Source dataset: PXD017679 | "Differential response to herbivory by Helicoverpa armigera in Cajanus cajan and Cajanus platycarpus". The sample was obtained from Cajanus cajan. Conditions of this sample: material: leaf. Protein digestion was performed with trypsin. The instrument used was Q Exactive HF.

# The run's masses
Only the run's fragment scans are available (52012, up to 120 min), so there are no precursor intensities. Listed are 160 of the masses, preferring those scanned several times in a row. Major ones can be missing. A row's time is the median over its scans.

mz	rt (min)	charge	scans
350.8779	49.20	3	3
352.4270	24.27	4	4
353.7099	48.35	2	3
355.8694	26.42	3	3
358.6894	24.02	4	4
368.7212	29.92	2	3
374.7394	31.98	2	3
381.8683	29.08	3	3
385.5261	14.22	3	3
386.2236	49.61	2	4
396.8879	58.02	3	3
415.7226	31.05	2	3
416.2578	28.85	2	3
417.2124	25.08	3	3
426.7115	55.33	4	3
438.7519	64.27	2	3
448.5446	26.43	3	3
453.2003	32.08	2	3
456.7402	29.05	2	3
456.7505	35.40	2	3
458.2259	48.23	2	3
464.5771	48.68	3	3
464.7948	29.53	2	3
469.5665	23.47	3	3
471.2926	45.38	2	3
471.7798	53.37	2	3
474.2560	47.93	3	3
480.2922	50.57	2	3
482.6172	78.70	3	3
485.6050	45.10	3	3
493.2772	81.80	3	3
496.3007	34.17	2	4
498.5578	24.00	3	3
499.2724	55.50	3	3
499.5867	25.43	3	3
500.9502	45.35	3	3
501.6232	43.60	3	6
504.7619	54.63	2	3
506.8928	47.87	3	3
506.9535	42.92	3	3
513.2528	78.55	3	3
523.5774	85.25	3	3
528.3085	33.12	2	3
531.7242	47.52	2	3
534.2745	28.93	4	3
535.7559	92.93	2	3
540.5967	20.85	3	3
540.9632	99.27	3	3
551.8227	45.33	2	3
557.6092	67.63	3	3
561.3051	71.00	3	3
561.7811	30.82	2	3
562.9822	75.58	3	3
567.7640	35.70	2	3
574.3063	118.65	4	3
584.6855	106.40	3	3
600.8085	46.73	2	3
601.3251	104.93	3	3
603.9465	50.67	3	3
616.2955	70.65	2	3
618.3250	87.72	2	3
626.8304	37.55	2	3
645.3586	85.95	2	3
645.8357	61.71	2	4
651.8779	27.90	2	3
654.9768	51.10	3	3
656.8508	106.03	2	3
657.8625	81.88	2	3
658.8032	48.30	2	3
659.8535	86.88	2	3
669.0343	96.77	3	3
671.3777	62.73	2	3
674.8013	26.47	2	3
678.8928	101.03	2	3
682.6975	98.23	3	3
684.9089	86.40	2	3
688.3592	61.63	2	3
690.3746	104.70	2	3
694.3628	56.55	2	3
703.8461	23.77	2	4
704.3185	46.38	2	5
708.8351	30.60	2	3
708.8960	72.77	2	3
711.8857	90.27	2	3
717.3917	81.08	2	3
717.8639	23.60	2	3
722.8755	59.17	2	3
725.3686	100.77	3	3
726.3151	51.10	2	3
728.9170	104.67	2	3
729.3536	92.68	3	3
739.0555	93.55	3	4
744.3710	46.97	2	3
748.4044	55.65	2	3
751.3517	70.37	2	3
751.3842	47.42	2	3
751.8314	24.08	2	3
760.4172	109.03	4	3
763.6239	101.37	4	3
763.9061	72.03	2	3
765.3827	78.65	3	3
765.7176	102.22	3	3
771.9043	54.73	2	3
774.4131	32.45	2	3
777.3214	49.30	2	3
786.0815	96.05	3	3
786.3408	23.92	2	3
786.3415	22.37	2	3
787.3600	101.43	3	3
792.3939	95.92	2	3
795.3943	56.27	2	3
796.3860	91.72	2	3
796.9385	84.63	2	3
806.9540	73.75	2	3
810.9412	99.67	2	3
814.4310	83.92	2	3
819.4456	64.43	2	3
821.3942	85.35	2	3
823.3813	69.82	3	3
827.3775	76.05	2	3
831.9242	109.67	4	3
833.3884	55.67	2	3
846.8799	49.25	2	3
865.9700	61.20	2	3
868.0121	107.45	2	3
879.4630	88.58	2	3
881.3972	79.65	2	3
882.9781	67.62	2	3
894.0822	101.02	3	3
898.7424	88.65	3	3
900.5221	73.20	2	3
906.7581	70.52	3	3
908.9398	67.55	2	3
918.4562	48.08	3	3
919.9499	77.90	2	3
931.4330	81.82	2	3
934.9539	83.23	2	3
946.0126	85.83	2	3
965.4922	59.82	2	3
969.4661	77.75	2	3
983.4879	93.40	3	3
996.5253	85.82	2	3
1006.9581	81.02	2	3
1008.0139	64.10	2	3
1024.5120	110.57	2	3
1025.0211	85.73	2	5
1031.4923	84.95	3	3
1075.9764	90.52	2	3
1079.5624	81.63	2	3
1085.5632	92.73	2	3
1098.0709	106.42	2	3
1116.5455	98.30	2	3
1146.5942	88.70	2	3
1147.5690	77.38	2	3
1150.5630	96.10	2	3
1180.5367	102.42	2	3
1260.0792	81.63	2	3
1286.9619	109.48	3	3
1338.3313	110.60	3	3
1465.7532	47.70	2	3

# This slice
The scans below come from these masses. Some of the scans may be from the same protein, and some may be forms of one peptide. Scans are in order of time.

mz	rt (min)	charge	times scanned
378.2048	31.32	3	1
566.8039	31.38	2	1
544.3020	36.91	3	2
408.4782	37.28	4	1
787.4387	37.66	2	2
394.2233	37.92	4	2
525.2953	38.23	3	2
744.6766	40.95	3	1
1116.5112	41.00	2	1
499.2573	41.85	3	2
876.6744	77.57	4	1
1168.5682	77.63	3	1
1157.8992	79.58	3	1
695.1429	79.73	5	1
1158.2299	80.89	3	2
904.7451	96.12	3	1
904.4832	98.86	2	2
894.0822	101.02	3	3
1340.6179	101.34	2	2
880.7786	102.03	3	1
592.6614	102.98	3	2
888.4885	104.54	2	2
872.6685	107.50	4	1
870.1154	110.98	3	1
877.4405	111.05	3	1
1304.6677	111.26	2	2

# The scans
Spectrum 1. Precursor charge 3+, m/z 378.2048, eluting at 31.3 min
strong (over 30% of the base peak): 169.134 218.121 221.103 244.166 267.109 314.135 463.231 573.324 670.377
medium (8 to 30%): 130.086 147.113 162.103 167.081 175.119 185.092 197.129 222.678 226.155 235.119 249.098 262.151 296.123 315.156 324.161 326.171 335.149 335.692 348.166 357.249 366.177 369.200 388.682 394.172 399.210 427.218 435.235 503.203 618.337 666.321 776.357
Likeliest peptide: PVEHPSELPK [confident]
From: Glutamine synthetase (KK1_005408, A0A151U0G8)
Fragment assignments:
130.09 y1-NH3
147.11 y1
167.08 PS-H2O internal
169.13 a2
185.09 PS internal
197.13 b2
226.16 y2-H2O
235.12 HP internal
244.17 y2
249.10 EH-H2O internal
267.11 EH internal
296.12 PSE-H2O internal
314.14 PSE internal
315.16 b6-H2O^2
324.16 b6^2
326.17 b3
335.69 y6^2
348.17 VEH-H2O internal
357.25 y3
366.18 VEH internal
388.68 b7^2
427.22 PSEL internal
435.24 a4
463.23 b4
573.32 y5
670.38 y6
776.36 b7

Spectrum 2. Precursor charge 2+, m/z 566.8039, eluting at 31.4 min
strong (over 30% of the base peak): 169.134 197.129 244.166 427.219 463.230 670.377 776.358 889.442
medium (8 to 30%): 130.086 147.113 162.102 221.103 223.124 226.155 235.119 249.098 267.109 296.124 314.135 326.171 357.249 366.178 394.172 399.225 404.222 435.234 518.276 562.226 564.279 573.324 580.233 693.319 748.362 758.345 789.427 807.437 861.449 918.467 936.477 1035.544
The same neutral mass as scan 1, at another charge and at about the same time. Shared peaks include that scan's b3, b4, b7, y1, y2, y3, y5 and y6.
Likeliest peptide: PVEHPSELPK [confident]
From: Glutamine synthetase (KK1_005408, A0A151U0G8)
Fragment assignments:
130.09 y1-NH3
147.11 y1
169.13 a2
197.13 b2
226.16 y2-H2O
235.12 HP internal
244.17 y2
249.10 EH-H2O internal
267.11 EH internal
296.12 PSE-H2O internal
314.14 PSE internal
326.17 b3
357.25 y3
366.18 VEH internal
404.22 y7^2
427.22 PSEL internal
435.23 a4
463.23 b4
518.28 y9^2
573.32 y5
670.38 y6
748.36 a7
758.35 b7-H2O
776.36 b7
789.43 y7-H2O
807.44 y7
861.45 a8
889.44 b8
918.47 y8-H2O
936.48 y8
1035.54 y9

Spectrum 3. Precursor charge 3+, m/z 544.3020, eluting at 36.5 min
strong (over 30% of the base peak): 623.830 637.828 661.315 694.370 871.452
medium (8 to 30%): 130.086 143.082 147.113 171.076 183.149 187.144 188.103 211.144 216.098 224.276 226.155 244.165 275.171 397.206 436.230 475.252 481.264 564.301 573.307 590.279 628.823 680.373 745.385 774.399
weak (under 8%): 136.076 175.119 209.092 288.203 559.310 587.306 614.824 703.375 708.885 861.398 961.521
Likeliest peptide: TIARPVEH[+57.0215]PSELPK [doubtful]
From: Glutamine synthetase (KK1_005408, A0A151U0G8), if the peptide is right
Fragment assignments:
130.09 y1-NH3
147.11 y1
183.15 LP-CO internal
187.14 a2
211.14 LP internal
226.16 y2-H2O
244.17 y2
481.26 b8^2
564.30 b10-H2O^2
573.31 b10^2
628.82 b11-H2O^2
637.83 b11^2
694.37 b12^2
708.89 y12^2
961.52 b8

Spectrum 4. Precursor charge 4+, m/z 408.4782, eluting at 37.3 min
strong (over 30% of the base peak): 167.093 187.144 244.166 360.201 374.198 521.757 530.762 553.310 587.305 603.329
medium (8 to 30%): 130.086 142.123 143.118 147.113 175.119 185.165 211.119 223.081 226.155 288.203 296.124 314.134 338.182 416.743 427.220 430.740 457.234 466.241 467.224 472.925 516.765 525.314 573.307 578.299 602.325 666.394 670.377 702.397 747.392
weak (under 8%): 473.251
Likeliest peptide: TIARPVEH[+57.0215]PSELPK [doubtful]
From: Glutamine synthetase (KK1_005408, A0A151U0G8), if the peptide is right
Fragment assignments:
130.09 y1-NH3
147.11 y1
187.14 a2
226.16 y2-H2O
244.17 y2
296.12 PSE-H2O internal
314.13 PSE internal
427.22 PSEL internal
472.93 y12^3
573.31 b10^2
670.38 y6

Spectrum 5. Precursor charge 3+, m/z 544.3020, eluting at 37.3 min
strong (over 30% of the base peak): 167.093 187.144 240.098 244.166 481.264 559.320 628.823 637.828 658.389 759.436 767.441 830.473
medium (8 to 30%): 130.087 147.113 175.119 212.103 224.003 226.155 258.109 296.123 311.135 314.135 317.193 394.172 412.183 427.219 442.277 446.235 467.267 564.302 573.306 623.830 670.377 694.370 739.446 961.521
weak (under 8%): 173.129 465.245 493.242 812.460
Against scan 2, this peptide measures about 498.29 Da heavier. Shared peaks include scan 2's y1, y2 and y6. Shifted by that mass: scan 2's b4 to 961.52 (b8 here).
Likeliest peptide: TIARPVEH[+57.0215]PSELPK [fairly confident]
From: Glutamine synthetase (KK1_005408, A0A151U0G8)
Fragment assignments:
130.09 y1-NH3
147.11 y1
187.14 a2
226.16 y2-H2O
244.17 y2
296.12 PSE-H2O internal
314.14 PSE internal
427.22 PSEL internal
442.28 b4
481.26 b8^2
564.30 b10-H2O^2
573.31 b10^2
628.82 b11-H2O^2
637.83 b11^2
670.38 y6
694.37 b12^2
739.45 a7
767.44 b7
961.52 b8

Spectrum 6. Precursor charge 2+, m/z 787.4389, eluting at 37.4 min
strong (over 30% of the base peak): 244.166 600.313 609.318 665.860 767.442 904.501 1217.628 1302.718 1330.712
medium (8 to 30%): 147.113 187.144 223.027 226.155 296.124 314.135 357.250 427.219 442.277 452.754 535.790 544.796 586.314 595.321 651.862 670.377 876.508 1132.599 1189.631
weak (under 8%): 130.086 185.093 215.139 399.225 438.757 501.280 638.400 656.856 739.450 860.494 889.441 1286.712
Relative to scan 5, the neutral mass is about 57.02 Da lighter. Shared peaks include that scan's b4, b7, y1, y2 and y6. Moved by the same mass, divided by the ion's charge: that scan's b8 to 904.50, b8^2 to 452.75, b10^2 to 544.80, b11^2 to 609.32, b12^2 to 665.86.
Likeliest peptide: TIARPVEHPSELPK [confident]
From: Glutamine synthetase (KK1_005408, A0A151U0G8)
Fragment assignments:
130.09 y1-NH3
147.11 y1
185.09 PS internal
187.14 a2
215.14 b2
226.16 y2-H2O
244.17 y2
296.12 PSE-H2O internal
314.14 PSE internal
357.25 y3
427.22 PSEL internal
442.28 b4
452.75 b8^2
501.28 b9^2
535.79 b10-H2O^2
544.80 b10^2
600.31 b11-H2O^2
609.32 b11^2
638.40 b6
656.86 b12-H2O^2
665.86 b12^2
670.38 y6
739.45 a7
767.44 b7
876.51 a8
904.50 b8
1132.60 y10
1189.63 a11
1217.63 b11
1302.72 a12
1330.71 b12

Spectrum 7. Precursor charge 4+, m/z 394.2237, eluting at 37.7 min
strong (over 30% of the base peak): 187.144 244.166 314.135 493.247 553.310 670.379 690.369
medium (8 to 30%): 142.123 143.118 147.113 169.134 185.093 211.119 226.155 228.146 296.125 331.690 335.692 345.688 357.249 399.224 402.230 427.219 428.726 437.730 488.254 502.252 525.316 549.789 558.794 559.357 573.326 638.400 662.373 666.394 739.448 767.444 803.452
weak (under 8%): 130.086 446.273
Same neutral mass as scan 6, in a different charge state and at about the same time. Shared peaks include that scan's b6, b7, y1, y2, y3 and y6.
Likeliest peptide: TIARPVEHPSELPK [confident]
From: Glutamine synthetase (KK1_005408, A0A151U0G8)
Fragment assignments:
130.09 y1-NH3
147.11 y1
187.14 a2
226.16 y2-H2O
244.17 y2
296.13 PSE-H2O internal
314.14 PSE internal
335.69 y6^2
357.25 y3
427.22 PSEL internal
573.33 y5
638.40 b6
670.38 y6
739.45 a7
767.44 b7

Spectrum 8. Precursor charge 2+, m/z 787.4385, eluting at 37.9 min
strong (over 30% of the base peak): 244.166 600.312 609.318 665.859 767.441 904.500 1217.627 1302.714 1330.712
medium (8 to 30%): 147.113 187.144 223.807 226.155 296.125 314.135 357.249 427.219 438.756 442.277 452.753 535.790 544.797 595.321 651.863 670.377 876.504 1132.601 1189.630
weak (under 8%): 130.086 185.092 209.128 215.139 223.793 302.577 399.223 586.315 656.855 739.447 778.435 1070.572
The same precursor as scan 6. Shared peaks include scan 6's b11^2, b12, b12^2, y1, y2, y3, y6 and y10.
Likeliest peptide: TIARPVEHPSELPK [confident]
From: Glutamine synthetase (KK1_005408, A0A151U0G8)
Fragment assignments:
130.09 y1-NH3
147.11 y1
185.09 PS internal
187.14 a2
215.14 b2
226.16 y2-H2O
244.17 y2
296.13 PSE-H2O internal
314.14 PSE internal
357.25 y3
427.22 PSEL internal
442.28 b4
452.75 b8^2
535.79 b10-H2O^2
544.80 b10^2
600.31 b11-H2O^2
609.32 b11^2
656.86 b12-H2O^2
665.86 b12^2
670.38 y6
739.45 a7
767.44 b7
778.44 parent-H2O^2
876.50 a8
904.50 b8
1070.57 b10-H2O
1132.60 y10
1189.63 a11
1217.63 b11
1302.71 a12
1330.71 b12

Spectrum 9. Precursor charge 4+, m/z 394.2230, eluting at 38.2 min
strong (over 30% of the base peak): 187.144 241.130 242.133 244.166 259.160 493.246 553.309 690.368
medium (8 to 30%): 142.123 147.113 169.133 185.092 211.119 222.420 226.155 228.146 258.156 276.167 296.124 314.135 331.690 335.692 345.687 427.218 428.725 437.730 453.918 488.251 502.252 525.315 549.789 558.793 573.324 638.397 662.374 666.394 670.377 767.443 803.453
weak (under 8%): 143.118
Same neutral mass as scan 6, at another charge. The peaks in common include that scan's b6, b7, y1, y2 and y6.
Likeliest peptide: TIARPVEHPSELPK [confident]
From: Glutamine synthetase (KK1_005408, A0A151U0G8)
Fragment assignments:
147.11 y1
187.14 a2
226.16 y2-H2O
244.17 y2
296.12 PSE-H2O internal
314.14 PSE internal
335.69 y6^2
427.22 PSEL internal
453.92 y12^3
573.32 y5
638.40 b6
670.38 y6
767.44 b7

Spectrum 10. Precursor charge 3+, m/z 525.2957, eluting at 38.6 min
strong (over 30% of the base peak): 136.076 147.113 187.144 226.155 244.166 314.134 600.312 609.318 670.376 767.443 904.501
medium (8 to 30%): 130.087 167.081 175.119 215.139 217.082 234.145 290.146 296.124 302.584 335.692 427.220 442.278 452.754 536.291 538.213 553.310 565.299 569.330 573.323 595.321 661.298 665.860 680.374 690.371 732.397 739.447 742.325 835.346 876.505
Same neutral mass as scan 7, in a different charge state. The peaks in common include that scan's b7, y1, y2, y5, y6 and y6^2.
Likeliest peptide: TIARPVEHPSELPK [confident]
From: Glutamine synthetase (KK1_005408, A0A151U0G8)
Fragment assignments:
130.09 y1-NH3
147.11 y1
187.14 a2
215.14 b2
217.08 SE internal
226.16 y2-H2O
244.17 y2
296.12 PSE-H2O internal
314.13 PSE internal
335.69 y6^2
427.22 PSEL internal
442.28 b4
452.75 b8^2
573.32 y5
600.31 b11-H2O^2
609.32 b11^2
665.86 b12^2
670.38 y6
680.37 y12^2
739.45 a7
767.44 b7
876.51 a8
904.50 b8

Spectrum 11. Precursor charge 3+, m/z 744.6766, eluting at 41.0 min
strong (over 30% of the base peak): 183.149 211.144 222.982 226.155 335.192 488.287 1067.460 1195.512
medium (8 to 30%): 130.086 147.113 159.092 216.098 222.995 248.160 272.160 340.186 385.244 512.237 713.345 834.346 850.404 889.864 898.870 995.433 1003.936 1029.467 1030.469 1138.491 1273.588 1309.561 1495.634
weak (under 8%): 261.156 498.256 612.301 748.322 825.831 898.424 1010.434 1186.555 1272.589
Likeliest peptide: PKPIEGDWNGAGC[+57.0215]HTNYSTK [confident]
From: Glutamine synthetase (KK1_005408, A0A151U0G8)
Fragment assignments:
130.09 y1-NH3
147.11 y1
183.15 PI-CO internal
211.14 PI internal
216.10 TN internal
226.16 b2
248.16 y2
335.19 y3
340.19 PIE internal
498.26 y4
512.24 PIEGD internal
612.30 y5
713.35 y6
748.32 y13^2
825.83 y15-NH3^2
834.35 y15^2
850.40 y7
889.86 y16-H2O^2
898.87 y16^2
1003.94 y18^2
1010.43 y8
1067.46 y9
1138.49 y10
1195.51 y11
1309.56 y12
1495.63 y13

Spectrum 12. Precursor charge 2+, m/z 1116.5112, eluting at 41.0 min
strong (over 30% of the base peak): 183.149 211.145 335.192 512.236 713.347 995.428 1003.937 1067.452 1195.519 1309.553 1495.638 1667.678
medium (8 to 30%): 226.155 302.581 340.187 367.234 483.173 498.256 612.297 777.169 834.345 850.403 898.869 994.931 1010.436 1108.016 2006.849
The same neutral mass as scan 11, at another charge and at about the same time. Recurring here: scan 11's y8, y9, y11, y12, y13, y15^2, y16^2 and y18^2.
Likeliest peptide: PKPIEGDWNGAGC[+57.0215]HTNYSTK [confident]
From: Glutamine synthetase (KK1_005408, A0A151U0G8)
Fragment assignments:
183.15 PI-CO internal
211.15 PI internal
226.16 b2
335.19 y3
340.19 PIE internal
498.26 y4
512.24 PIEGD internal
612.30 y5
713.35 y6
834.35 y15^2
850.40 y7
898.87 y16^2
994.93 y18-H2O^2
995.43 y18-NH3^2
1003.94 y18^2
1010.44 y8
1067.45 y9
1195.52 y11
1309.55 y12
1495.64 y13
1667.68 y15
2006.85 y18

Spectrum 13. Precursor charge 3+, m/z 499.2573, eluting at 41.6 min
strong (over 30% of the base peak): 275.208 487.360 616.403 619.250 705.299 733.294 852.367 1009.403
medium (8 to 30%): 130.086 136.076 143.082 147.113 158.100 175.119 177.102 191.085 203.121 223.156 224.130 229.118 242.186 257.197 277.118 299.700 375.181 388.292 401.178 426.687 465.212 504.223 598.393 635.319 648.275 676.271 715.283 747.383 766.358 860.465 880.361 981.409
Likeliest peptide: SMREDGGFEVIKK [confident]
From: Glutamine synthetase (KK1_005408, A0A151U0G8)
Fragment assignments:
130.09 y1-NH3
147.11 y1
191.09 a2
229.12 EV internal
242.19 IK internal
257.20 y2-H2O
275.21 y2
277.12 FE internal
299.70 y5-H2O^2
375.18 b3
388.29 y3
401.18 RED internal
487.36 y4
504.22 b4
598.39 y5-H2O
616.40 y5
619.25 b5
648.28 a6
676.27 b6
705.30 a7
715.28 b7-H2O
733.29 b7
852.37 a8
880.36 b8
981.41 a9
1009.40 b9

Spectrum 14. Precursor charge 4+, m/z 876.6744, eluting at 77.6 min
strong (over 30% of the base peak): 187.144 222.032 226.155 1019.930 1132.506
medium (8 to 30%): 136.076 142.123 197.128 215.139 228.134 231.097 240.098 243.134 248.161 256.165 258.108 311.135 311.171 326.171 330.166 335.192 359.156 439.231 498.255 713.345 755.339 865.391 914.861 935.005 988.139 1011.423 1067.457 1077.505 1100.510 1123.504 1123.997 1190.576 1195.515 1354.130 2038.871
Likeliest peptide: ITEQAGVVLTLDPKPIEGDW[+31.9898]NGAGC[+57.0215]HTNYSTK [doubtful]
From: Glutamine synthetase (KK1_005408, A0A151U0G8), if the peptide is right
Fragment assignments:
136.08 Imm-Y
187.14 a2
197.13 b2-H2O
215.14 b2
226.16 PK internal
228.13 AGV internal
231.10 TE internal
240.10 EQ-H2O internal
243.13 IE internal
248.16 y2
256.17 GVV internal
258.11 EQ internal
326.17 b3-H2O
330.17 TLD internal
335.19 y3
359.16 TEQ internal
498.26 y4
713.35 y6
755.34 y20^3
914.86 y16^2
1011.42 y18-NH3^2
1019.93 y18^2
1067.46 y9
1123.50 y20-H2O^2
1124.00 y20-NH3^2
1132.51 y20^2
1195.52 y11
2038.87 y18

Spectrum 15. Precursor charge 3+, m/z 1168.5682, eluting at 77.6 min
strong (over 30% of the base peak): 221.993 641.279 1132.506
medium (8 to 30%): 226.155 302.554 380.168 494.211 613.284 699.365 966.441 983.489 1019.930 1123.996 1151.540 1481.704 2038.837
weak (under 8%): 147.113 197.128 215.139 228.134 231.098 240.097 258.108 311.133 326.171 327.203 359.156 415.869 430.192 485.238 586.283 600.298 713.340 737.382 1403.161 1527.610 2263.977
Likeliest peptide: ITEQAGVVLTLDPKPIEGDW[+31.9898]NGAGC[+57.0215]HTNYSTK [doubtful]
From: Glutamine synthetase (KK1_005408, A0A151U0G8), if the peptide is right
Fragment assignments:
147.11 y1
197.13 b2-H2O
215.14 b2
228.13 AGV internal
326.17 b3-H2O
327.20 AGVV internal
359.16 TEQ internal
430.19 TEQA internal
600.30 b6
699.37 b7
713.34 y6
1019.93 y18^2
1124.00 y20-NH3^2
1132.51 y20^2
1403.16 y25^2
1527.61 y13
2038.84 y18
2263.98 y20

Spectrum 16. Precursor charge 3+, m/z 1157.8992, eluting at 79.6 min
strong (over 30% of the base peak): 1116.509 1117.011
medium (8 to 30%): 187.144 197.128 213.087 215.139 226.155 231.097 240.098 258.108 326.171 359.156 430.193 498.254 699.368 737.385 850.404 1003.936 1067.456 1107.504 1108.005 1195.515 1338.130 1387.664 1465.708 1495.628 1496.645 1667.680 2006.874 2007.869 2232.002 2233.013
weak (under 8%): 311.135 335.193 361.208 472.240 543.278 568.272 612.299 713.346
Compared with scan 11, this peptide measures about 1239.67 Da heavier. Shared peaks include that scan's y4, y5, y6, y7, y9, y11, y13 and y18^2.
Likeliest peptide: ITEQAGVVLTLDPKPIEGDWNGAGC[+57.0215]HTNYSTK [fairly confident]
From: Glutamine synthetase (KK1_005408, A0A151U0G8)
Fragment assignments:
187.14 a2
197.13 b2-H2O
213.09 DP internal
215.14 b2
226.16 PK internal
231.10 TE internal
240.10 EQ-H2O internal
258.11 EQ internal
326.17 b3-H2O
335.19 y3
359.16 TEQ internal
430.19 TEQA internal
472.24 b4
498.25 y4
543.28 b5
612.30 y5
699.37 b7
713.35 y6
850.40 y7
1003.94 y18^2
1067.46 y9
1107.50 y20-H2O^2
1108.01 y20-NH3^2
1116.51 y20^2
1117.01 y20^2 M+1
1195.52 y11
1495.63 y13
1496.65 y13 M+1
1667.68 y15
2006.87 y18
2007.87 y18 M+1
2232.00 y20
2233.01 y20 M+1

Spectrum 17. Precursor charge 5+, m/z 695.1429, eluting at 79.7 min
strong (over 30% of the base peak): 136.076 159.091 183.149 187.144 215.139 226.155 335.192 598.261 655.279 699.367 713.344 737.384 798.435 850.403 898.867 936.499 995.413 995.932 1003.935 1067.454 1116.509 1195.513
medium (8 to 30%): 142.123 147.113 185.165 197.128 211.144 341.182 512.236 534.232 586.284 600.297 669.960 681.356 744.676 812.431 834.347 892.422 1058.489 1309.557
Same neutral mass as scan 16, at another charge and at about the same time. The peaks in common include scan 16's b7, y3, y6, y7, y9, y11, y18^2 and y20^2.
Likeliest peptide: ITEQAGVVLTLDPKPIEGDWNGAGC[+57.0215]HTNYSTK [fairly confident]
From: Glutamine synthetase (KK1_005408, A0A151U0G8)
Fragment assignments:
136.08 Imm-Y
147.11 y1
183.15 PI-CO internal
187.14 a2
197.13 b2-H2O
211.14 PI internal
215.14 b2
226.16 PK internal
335.19 y3
341.18 DPK internal
512.24 PIEGD internal
534.23 y9^2
598.26 y11^2
600.30 b6
655.28 y12^2
681.36 b7-H2O
699.37 b7
713.34 y6
744.68 y20^3
798.44 b8
834.35 y15^2
850.40 y7
898.87 y16^2
995.41 y18-NH3^2
1003.94 y18^2
1067.45 y9
1116.51 y20^2
1195.51 y11
1309.56 y12

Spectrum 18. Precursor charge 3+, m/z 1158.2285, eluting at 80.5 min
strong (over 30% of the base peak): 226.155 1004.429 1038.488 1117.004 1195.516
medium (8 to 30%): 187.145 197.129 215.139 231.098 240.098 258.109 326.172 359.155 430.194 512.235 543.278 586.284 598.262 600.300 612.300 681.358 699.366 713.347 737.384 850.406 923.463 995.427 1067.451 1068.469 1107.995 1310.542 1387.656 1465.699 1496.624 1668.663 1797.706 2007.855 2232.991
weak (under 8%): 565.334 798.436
Relative to scan 17, this peptide measures about 0.99 Da heavier. Shared peaks include scan 17's b6, b7, b8, y6, y7, y9, y11 and y11^2. Shifted by that mass, divided by the ion's charge: scan 17's y12 to 1310.54, y18^2 to 1004.43, y20^2 to 1117.00.
Likeliest peptide: ITEQAGVVLTLDPKPIEGDWN[+0.9840]GAGC[+57.0215]HTNYSTK [confident]
From: Glutamine synthetase (KK1_005408, A0A151U0G8)
Fragment assignments:
187.15 a2
197.13 b2-H2O
215.14 b2
226.16 PK internal
231.10 TE internal
240.10 EQ-H2O internal
258.11 EQ internal
326.17 b3-H2O
359.16 TEQ internal
430.19 TEQA internal
512.24 PIEGD internal
543.28 b5
565.33 PKPIE internal
598.26 y11^2
600.30 b6
612.30 y5
681.36 b7-H2O
699.37 b7
713.35 y6
798.44 b8
850.41 y7
995.43 y18-H2O^2
1004.43 y18^2
1067.45 y9
1068.47 y19^2
1108.00 y20-H2O^2
1117.00 y20^2
1195.52 y11
1310.54 y12
1387.66 y25^2
1465.70 y27^2
1496.62 y13
1668.66 y15
1797.71 y16
2007.86 y18
2232.99 y20

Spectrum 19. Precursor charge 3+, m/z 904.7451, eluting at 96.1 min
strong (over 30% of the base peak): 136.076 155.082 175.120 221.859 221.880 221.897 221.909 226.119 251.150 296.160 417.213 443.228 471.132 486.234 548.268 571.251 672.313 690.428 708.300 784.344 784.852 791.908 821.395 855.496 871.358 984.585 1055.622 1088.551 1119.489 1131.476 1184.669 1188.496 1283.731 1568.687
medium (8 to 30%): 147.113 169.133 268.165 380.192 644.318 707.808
Likeliest peptide: W[+31.9898]PLGWPVGGYPGPQGPYYC[+57.0215]SAGADK [doubtful]
From: Glutamine synthetase (KK1_005408, A0A151U0G8), if the peptide is right
Fragment assignments:
136.08 Imm-Y
147.11 y1
268.17 PLG internal
380.19 PGPQ internal
443.23 y5-H2O
486.23 b4
548.27 y6
644.32 a5
672.31 b5
708.30 y7
784.34 y15^2
784.85 y15^2 M+1
871.36 y8
1131.48 y10
1188.50 y11

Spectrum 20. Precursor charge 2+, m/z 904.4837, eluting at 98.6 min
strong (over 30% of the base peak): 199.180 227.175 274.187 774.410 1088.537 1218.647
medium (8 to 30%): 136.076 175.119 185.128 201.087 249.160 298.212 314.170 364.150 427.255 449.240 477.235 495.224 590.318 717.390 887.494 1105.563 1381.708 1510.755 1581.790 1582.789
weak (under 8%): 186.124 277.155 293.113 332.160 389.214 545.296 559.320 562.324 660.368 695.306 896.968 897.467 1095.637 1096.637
Likeliest peptide: IIAEYIW[+31.9898]IGGTGIDVR [fairly confident]
From: Glutamine synthetase (KK1_005408, A0A151U0G8)
Fragment assignments:
136.08 Imm-Y
175.12 y1
185.13 IA internal
199.18 a2
201.09 AE internal
227.18 b2
249.16 YI-CO internal
274.19 y2
277.16 YI internal
293.11 EY internal
298.21 b3
314.17 IAE internal
332.16 IW[+31.9898] internal
364.15 AEY internal
389.21 y3
427.26 b4
477.24 IAEY internal
495.22 YIW[+31.9898] internal
559.32 y5
562.32 a5
590.32 b5
660.37 y6
717.39 y7
774.41 y8
887.49 y9
1088.54 y10-NH3
1105.56 y10
1218.65 y11
1381.71 y12
1510.76 y13
1581.79 y14
1582.79 y14 M+1

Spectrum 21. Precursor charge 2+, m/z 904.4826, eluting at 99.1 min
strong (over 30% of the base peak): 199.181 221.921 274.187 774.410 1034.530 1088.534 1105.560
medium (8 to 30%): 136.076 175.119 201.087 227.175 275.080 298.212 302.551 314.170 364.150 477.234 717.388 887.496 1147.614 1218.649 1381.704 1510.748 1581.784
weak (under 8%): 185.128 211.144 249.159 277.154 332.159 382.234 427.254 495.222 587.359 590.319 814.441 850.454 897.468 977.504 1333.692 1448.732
Same precursor as scan 20. Recurring here: scan 20's y7, y8, y9, y10, y11, y12, y13 and y14.
Likeliest peptide: IIAEYIW[+31.9898]IGGTGIDVR [fairly confident]
From: Glutamine synthetase (KK1_005408, A0A151U0G8)
Fragment assignments:
136.08 Imm-Y
175.12 y1
185.13 IA internal
199.18 a2
201.09 AE internal
227.18 b2
249.16 YI-CO internal
274.19 y2
277.15 YI internal
298.21 b3
314.17 IAE internal
332.16 IW[+31.9898] internal
364.15 AEY internal
427.25 b4
477.23 IAEY internal
495.22 YIW[+31.9898] internal
590.32 b5
717.39 y7
774.41 y8
887.50 y9
1088.53 y10-NH3
1105.56 y10
1218.65 y11
1381.70 y12
1510.75 y13
1581.78 y14

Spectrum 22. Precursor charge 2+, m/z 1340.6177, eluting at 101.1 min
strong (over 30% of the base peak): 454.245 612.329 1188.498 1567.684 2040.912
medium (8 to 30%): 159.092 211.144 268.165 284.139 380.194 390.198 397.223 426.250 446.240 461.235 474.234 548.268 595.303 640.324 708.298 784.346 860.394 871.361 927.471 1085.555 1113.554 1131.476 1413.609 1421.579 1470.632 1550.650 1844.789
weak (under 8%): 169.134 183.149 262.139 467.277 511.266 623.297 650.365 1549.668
Likeliest peptide: WPLGWPVGGYPGPQGPYYC[+57.0215]SAGADK [confident]
From: Glutamine synthetase (KK1_005408, A0A151U0G8)
Fragment assignments:
159.09 Imm-W
183.15 PL-CO internal
211.14 PL internal
262.14 y2
268.17 PLG internal
284.14 b2
380.19 PGPQ internal
390.20 y4
397.22 b3
426.25 a4
454.25 b4
461.24 y5
474.23 PVGGY internal
548.27 y6
612.33 a5
640.32 b5
650.37 PLGWPV internal
708.30 y7
784.35 y15^2
871.36 y8
1085.56 a10
1113.55 b10
1131.48 y10
1188.50 y11
1413.61 y13
1470.63 y14
1549.67 y15-H2O
1550.65 y15-NH3
1567.68 y15
1844.79 y18
2040.91 y20

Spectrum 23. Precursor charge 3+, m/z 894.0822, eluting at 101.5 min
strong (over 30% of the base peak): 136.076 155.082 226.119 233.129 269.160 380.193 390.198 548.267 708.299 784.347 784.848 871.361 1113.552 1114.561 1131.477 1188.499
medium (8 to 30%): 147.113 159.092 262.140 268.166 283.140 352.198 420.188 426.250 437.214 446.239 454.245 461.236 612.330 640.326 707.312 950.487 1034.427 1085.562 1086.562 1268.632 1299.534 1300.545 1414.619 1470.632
The same neutral mass as scan 22, in a different charge state and at about the same time. The peaks in common include that scan's y5, y6, y7, y8, y10, y11, y14 and y15^2.
Likeliest peptide: WPLGWPVGGYPGPQGPYYC[+57.0215]SAGADK [confident]
From: Glutamine synthetase (KK1_005408, A0A151U0G8)
Fragment assignments:
136.08 Imm-Y
147.11 y1
155.08 PG internal
159.09 Imm-W
226.12 PQ internal
262.14 y2
268.17 PLG internal
283.14 GPQ internal
380.19 PGPQ internal
390.20 y4
426.25 a4
437.21 PGPQG internal
454.25 b4
461.24 y5
548.27 y6
612.33 a5
640.33 b5
707.31 y13^2
708.30 y7
784.35 y15^2
784.85 y15^2 M+1
871.36 y8
950.49 b9
1034.43 y9
1085.56 a10
1086.56 a10 M+1
1113.55 b10
1114.56 b10 M+1
1131.48 y10
1188.50 y11
1299.53 y12-NH3
1300.55 y12-NH3 M+1
1470.63 y14

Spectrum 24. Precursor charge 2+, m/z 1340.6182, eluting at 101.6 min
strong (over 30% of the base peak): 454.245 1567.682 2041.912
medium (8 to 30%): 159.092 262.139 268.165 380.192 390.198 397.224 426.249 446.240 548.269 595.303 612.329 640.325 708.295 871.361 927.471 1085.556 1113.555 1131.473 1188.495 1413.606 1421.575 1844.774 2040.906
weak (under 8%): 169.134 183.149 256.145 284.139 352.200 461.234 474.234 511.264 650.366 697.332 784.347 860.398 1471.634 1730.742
Same precursor as scan 22. Recurring here: scan 22's y8, y10, y11, y13, y15, y15^2, y18 and y20.
Likeliest peptide: WPLGWPVGGYPGPQGPYYC[+57.0215]SAGADK [confident]
From: Glutamine synthetase (KK1_005408, A0A151U0G8)
Fragment assignments:
159.09 Imm-W
256.15 a2
262.14 y2
268.17 PLG internal
284.14 b2
380.19 PGPQ internal
390.20 y4
397.22 b3
426.25 a4
454.25 b4
461.23 y5
474.23 PVGGY internal
548.27 y6
612.33 a5
640.33 b5
650.37 PLGWPV internal
708.30 y7
784.35 y15^2
871.36 y8
1085.56 a10
1113.56 b10
1131.47 y10
1188.50 y11
1413.61 y13
1567.68 y15
1730.74 y16
1844.77 y18
2040.91 y20
2041.91 y20 M+1

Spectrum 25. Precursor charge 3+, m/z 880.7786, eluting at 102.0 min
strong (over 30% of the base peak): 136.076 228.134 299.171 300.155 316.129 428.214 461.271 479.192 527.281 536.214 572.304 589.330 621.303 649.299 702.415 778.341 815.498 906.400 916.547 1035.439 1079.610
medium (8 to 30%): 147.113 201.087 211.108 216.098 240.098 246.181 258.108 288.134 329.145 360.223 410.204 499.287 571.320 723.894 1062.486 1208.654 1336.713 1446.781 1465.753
Likeliest peptide: VQAEVPW[+31.9898]YGIEQEYTLLQTNVK [fairly confident]
From: Glutamine synthetase (KK1_005408, A0A151U0G8)
Fragment assignments:
136.08 Imm-Y
147.11 y1
201.09 AE internal
211.11 b2-NH3
216.10 TN internal
228.13 b2
240.10 EQ-H2O internal
246.18 y2
258.11 EQ internal
288.13 PW[+31.9898]-CO internal
299.17 b3
300.16 AEV internal
316.13 PW[+31.9898] internal
329.15 QAE internal
360.22 y3
410.20 b4-H2O
428.21 b4
461.27 y4
479.19 PW[+31.9898]Y internal
499.29 a5
527.28 b5
536.21 PW[+31.9898]YG internal
571.32 y5-H2O
572.30 y5-NH3
589.33 y5
649.30 PW[+31.9898]YGI internal
702.42 y6
778.34 PW[+31.9898]YGIE internal
815.50 y7
916.55 y8
1062.49 b9
1079.61 y9
1208.65 y10
1336.71 y11
1465.75 y12

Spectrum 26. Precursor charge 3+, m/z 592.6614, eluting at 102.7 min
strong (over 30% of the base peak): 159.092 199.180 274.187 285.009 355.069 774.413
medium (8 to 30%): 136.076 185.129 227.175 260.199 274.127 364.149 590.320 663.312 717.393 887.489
Compared with scan 21, the neutral mass is about 31.99 Da lighter. Recurring here: scan 21's b2, b5, y2, y7, y8 and y9.
Likeliest peptide: IIAEYIWIGGTGIDVR [fairly confident]
From: Glutamine synthetase (KK1_005408, A0A151U0G8)
Fragment assignments:
136.08 Imm-Y
159.09 Imm-W
185.13 IA internal
199.18 a2
227.18 b2
274.19 y2
364.15 AEY internal
590.32 b5
717.39 y7
774.41 y8
887.49 y9

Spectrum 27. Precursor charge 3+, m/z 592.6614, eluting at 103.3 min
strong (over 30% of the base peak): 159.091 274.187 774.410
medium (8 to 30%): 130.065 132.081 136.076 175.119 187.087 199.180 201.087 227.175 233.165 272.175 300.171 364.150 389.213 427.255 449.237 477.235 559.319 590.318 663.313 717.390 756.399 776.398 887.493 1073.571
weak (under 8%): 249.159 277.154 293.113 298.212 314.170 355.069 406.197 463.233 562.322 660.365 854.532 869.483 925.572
The same precursor as scan 26. Shared peaks include that scan's b2, b5, y2, y7, y8 and y9.
Likeliest peptide: IIAEYIWIGGTGIDVR [confident]
From: Glutamine synthetase (KK1_005408, A0A151U0G8)
Fragment assignments:
136.08 Imm-Y
159.09 Imm-W
175.12 y1
199.18 a2
201.09 AE internal
227.18 b2
249.16 YI-CO internal
272.18 IW-CO internal
274.19 y2
277.15 YI internal
293.11 EY internal
298.21 b3
300.17 IW internal
314.17 IAE internal
364.15 AEY internal
389.21 y3
406.20 EYI internal
427.26 b4
463.23 YIW internal
477.24 IAEY internal
559.32 y5
562.32 a5
590.32 b5
660.37 y6
717.39 y7
756.40 y8-H2O
774.41 y8
869.48 y9-H2O
887.49 y9
1073.57 y10

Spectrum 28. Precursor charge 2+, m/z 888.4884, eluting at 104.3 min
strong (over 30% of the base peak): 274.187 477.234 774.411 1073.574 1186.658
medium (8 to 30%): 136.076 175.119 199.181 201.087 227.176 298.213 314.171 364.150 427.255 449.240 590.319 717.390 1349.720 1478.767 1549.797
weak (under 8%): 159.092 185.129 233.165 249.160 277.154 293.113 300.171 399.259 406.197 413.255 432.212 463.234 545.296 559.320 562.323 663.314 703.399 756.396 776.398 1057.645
The same neutral mass as scan 26, in a different charge state, but 2 min later. Shared peaks include scan 26's b2, b5, y2, y7 and y8.
Likeliest peptide: IIAEYIWIGGTGIDVR [confident]
From: Glutamine synthetase (KK1_005408, A0A151U0G8)
Fragment assignments:
136.08 Imm-Y
159.09 Imm-W
175.12 y1
185.13 IA internal
199.18 a2
201.09 AE internal
227.18 b2
249.16 YI-CO internal
274.19 y2
277.15 YI internal
293.11 EY internal
298.21 b3
300.17 IW internal
314.17 IAE internal
364.15 AEY internal
399.26 a4
406.20 EYI internal
413.26 IWI internal
427.26 b4
463.23 YIW internal
477.23 IAEY internal
559.32 y5
562.32 a5
590.32 b5
703.40 b6
717.39 y7
756.40 y8-H2O
774.41 y8
1073.57 y10
1186.66 y11
1349.72 y12
1478.77 y13
1549.80 y14

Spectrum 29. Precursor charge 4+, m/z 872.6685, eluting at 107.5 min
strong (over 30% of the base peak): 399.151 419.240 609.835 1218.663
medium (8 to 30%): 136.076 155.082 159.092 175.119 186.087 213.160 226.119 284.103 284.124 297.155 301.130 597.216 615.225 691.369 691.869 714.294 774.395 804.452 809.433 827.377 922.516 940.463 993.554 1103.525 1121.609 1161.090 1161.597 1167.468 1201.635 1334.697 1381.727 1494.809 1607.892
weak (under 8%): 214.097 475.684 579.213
Likeliest peptide: WNYDGSSTGQAPGEDSEVILYPQAIFKDPFR [fairly confident]
From: Glutamine synthetase (KK1_005408, A0A151U0G8)
Fragment assignments:
136.08 Imm-Y
155.08 PG internal
159.09 Imm-W
175.12 y1
186.09 GQ internal
213.16 VI internal
226.12 PQ internal
284.10 b2-NH3
284.12 PGE internal
297.16 QAP internal
301.13 b2
399.15 PGED internal
419.24 y3
609.84 y10^2
615.23 PGEDSE internal
691.37 y11^2
691.87 y11^2 M+1
774.40 y20^3
804.45 y13^2
809.43 y6
922.52 y7
993.55 y8
1121.61 y9
1161.09 y20^2
1161.60 y20^2 M+1
1167.47 b11
1201.64 y10-NH3
1218.66 y10
1381.73 y11
1494.81 y12
1607.89 y13

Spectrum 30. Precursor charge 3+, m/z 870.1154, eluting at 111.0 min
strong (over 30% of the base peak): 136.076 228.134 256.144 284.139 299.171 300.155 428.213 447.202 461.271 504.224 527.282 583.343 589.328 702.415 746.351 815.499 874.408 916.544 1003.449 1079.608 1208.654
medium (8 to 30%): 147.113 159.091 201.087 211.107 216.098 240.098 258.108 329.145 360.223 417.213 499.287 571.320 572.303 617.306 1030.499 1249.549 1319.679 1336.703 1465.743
Relative to scan 25, this peptide measures about 31.99 Da lighter. Recurring here: that scan's y5, y6, y7, y8, y9, y10, y11 and y12. Shifted by that mass: scan 25's b9 to 1030.50.
Likeliest peptide: VQAEVPWYGIEQEYTLLQTNVK [confident]
From: Glutamine synthetase (KK1_005408, A0A151U0G8)
Fragment assignments:
136.08 Imm-Y
147.11 y1
159.09 Imm-W
201.09 AE internal
211.11 b2-NH3
216.10 TN internal
228.13 b2
240.10 EQ-H2O internal
256.14 PW-CO internal
258.11 EQ internal
284.14 PW internal
299.17 b3
300.16 AEV internal
329.15 QAE internal
360.22 y3
428.21 b4
447.20 PWY internal
461.27 y4
499.29 a5
504.22 PWYG internal
527.28 b5
571.32 y5-H2O
572.30 y5-NH3
589.33 y5
617.31 PWYGI internal
702.42 y6
746.35 PWYGIE internal
815.50 y7
916.54 y8
1030.50 b9
1079.61 y9
1208.65 y10
1319.68 y11-NH3
1336.70 y11
1465.74 y12

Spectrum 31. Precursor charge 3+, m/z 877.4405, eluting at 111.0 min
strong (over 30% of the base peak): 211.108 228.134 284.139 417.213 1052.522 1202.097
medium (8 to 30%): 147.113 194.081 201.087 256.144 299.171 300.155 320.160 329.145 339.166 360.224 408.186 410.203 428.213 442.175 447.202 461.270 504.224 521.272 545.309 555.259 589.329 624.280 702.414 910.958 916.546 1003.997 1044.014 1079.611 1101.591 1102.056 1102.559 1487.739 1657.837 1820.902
Relative to scan 30, the neutral mass is about 21.98 Da heavier. Shared peaks include that scan's b4, y1, y3, y4, y5, y6, y8 and y9. Shifted by that mass: that scan's y12 to 1487.74.
Likeliest peptide: VQAEVPWYGIEQEYTLLQTNVK with a sodium ion in place of a proton (+21.982 Da) (unlocalised) [fairly confident]
From: Glutamine synthetase (KK1_005408, A0A151U0G8)
Fragment assignments:
147.11 y1
201.09 AE internal
211.11 b2-NH3
228.13 b2
256.14 PW-CO internal
284.14 PW internal
299.17 b3
300.16 AEV internal
329.15 QAE internal
360.22 y3
410.20 b4-H2O
428.21 b4
447.20 PWY internal
461.27 y4
504.22 PWYG internal
589.33 y5
702.41 y6
910.96 y15^2
916.55 y8
1004.00 y16^2
1044.01 y17-NH3^2
1052.52 y17^2
1079.61 y9
1102.06 y18^2
1102.56 y18^2 M+1
1202.10 y20^2
1487.74 y12
1657.84 y14
1820.90 y15

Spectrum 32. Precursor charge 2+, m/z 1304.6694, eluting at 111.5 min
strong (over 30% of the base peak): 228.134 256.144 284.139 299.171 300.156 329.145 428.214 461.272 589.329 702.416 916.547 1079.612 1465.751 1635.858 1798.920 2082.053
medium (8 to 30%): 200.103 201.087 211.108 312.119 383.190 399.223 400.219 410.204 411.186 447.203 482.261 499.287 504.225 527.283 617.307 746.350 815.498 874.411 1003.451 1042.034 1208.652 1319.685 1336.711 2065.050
The same neutral mass as scan 30, in a different charge state. Shared peaks include that scan's y5, y6, y7, y8, y9, y10, y11 and y12.
Likeliest peptide: VQAEVPWYGIEQEYTLLQTNVK [confident]
From: Glutamine synthetase (KK1_005408, A0A151U0G8)
Fragment assignments:
200.10 QA internal
201.09 AE internal
211.11 b2-NH3
228.13 b2
256.14 PW-CO internal
284.14 PW internal
299.17 b3
300.16 AEV internal
329.15 QAE internal
400.22 a4
410.20 b4-H2O
411.19 b4-NH3
428.21 b4
447.20 PWY internal
461.27 y4
499.29 a5
504.23 PWYG internal
527.28 b5
589.33 y5
617.31 PWYGI internal
702.42 y6
746.35 PWYGIE internal
815.50 y7
916.55 y8
1079.61 y9
1208.65 y10
1319.69 y11-NH3
1336.71 y11
1465.75 y12
1635.86 y14
1798.92 y15
2082.05 y17

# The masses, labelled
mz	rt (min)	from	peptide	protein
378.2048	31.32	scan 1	PVEHPSELPK	Glutamine synthetase (A0A151U0G8)
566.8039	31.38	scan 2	PVEHPSELPK	Glutamine synthetase (A0A151U0G8)
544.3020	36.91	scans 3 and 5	TIARPVEH[+57.0215]PSELPK	Glutamine synthetase (A0A151U0G8)
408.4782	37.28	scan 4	TIARPVEH[+57.0215]PSELPK (only a guess)	Glutamine synthetase (A0A151U0G8), if the peptide is right
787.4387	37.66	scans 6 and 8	TIARPVEHPSELPK	Glutamine synthetase (A0A151U0G8)
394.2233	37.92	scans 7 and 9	TIARPVEHPSELPK	Glutamine synthetase (A0A151U0G8)
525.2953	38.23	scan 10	TIARPVEHPSELPK	Glutamine synthetase (A0A151U0G8)
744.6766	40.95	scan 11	PKPIEGDWNGAGC[+57.0215]HTNYSTK	Glutamine synthetase (A0A151U0G8)
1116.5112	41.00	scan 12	PKPIEGDWNGAGC[+57.0215]HTNYSTK	Glutamine synthetase (A0A151U0G8)
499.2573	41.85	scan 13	SMREDGGFEVIKK	Glutamine synthetase (A0A151U0G8)
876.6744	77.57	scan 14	ITEQAGVVLTLDPKPIEGDW[+31.9898]NGAGC[+57.0215]HTNYSTK (only a guess)	Glutamine synthetase (A0A151U0G8), if the peptide is right
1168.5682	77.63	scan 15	ITEQAGVVLTLDPKPIEGDW[+31.9898]NGAGC[+57.0215]HTNYSTK (only a guess)	Glutamine synthetase (A0A151U0G8), if the peptide is right
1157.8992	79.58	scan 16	ITEQAGVVLTLDPKPIEGDWNGAGC[+57.0215]HTNYSTK	Glutamine synthetase (A0A151U0G8)
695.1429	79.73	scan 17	ITEQAGVVLTLDPKPIEGDWNGAGC[+57.0215]HTNYSTK	Glutamine synthetase (A0A151U0G8)
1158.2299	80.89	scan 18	ITEQAGVVLTLDPKPIEGDWN[+0.9840]GAGC[+57.0215]HTNYSTK	Glutamine synthetase (A0A151U0G8)
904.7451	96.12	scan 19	W[+31.9898]PLGWPVGGYPGPQGPYYC[+57.0215]SAGADK (only a guess)	Glutamine synthetase (A0A151U0G8), if the peptide is right
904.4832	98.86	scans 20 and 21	IIAEYIW[+31.9898]IGGTGIDVR	Glutamine synthetase (A0A151U0G8)
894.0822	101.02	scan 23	WPLGWPVGGYPGPQGPYYC[+57.0215]SAGADK	Glutamine synthetase (A0A151U0G8)
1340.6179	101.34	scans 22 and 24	WPLGWPVGGYPGPQGPYYC[+57.0215]SAGADK	Glutamine synthetase (A0A151U0G8)
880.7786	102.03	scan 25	VQAEVPW[+31.9898]YGIEQEYTLLQTNVK	Glutamine synthetase (A0A151U0G8)
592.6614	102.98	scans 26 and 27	IIAEYIWIGGTGIDVR	Glutamine synthetase (A0A151U0G8)
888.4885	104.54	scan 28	IIAEYIWIGGTGIDVR	Glutamine synthetase (A0A151U0G8)
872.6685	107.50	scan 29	WNYDGSSTGQAPGEDSEVILYPQAIFKDPFR	Glutamine synthetase (A0A151U0G8)
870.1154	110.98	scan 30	VQAEVPWYGIEQEYTLLQTNVK	Glutamine synthetase (A0A151U0G8)
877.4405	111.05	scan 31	VQAEVPWYGIEQEYTLLQTNVK and a sodium ion in place of a proton (+21.982 Da), position not fixed by the fragments	Glutamine synthetase (A0A151U0G8)
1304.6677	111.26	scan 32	VQAEVPWYGIEQEYTLLQTNVK	Glutamine synthetase (A0A151U0G8)

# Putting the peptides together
- Scans 1, 2, 5, 6, 7, 8, 9, 10, 11, 12, 13, 16, 17, 18, 20, 21, 22, 23, 24, 25, 26, 27, 28, 29, 30, 31 and 32: 9 peptides of Glutamine synthetase (KK1_005408, A0A151U0G8). These scans cover residues 79-94, 99-143, 179-225 and 284-328 of its 432 residues. Scans 3, 4, 14, 15 and 19 may belong here too.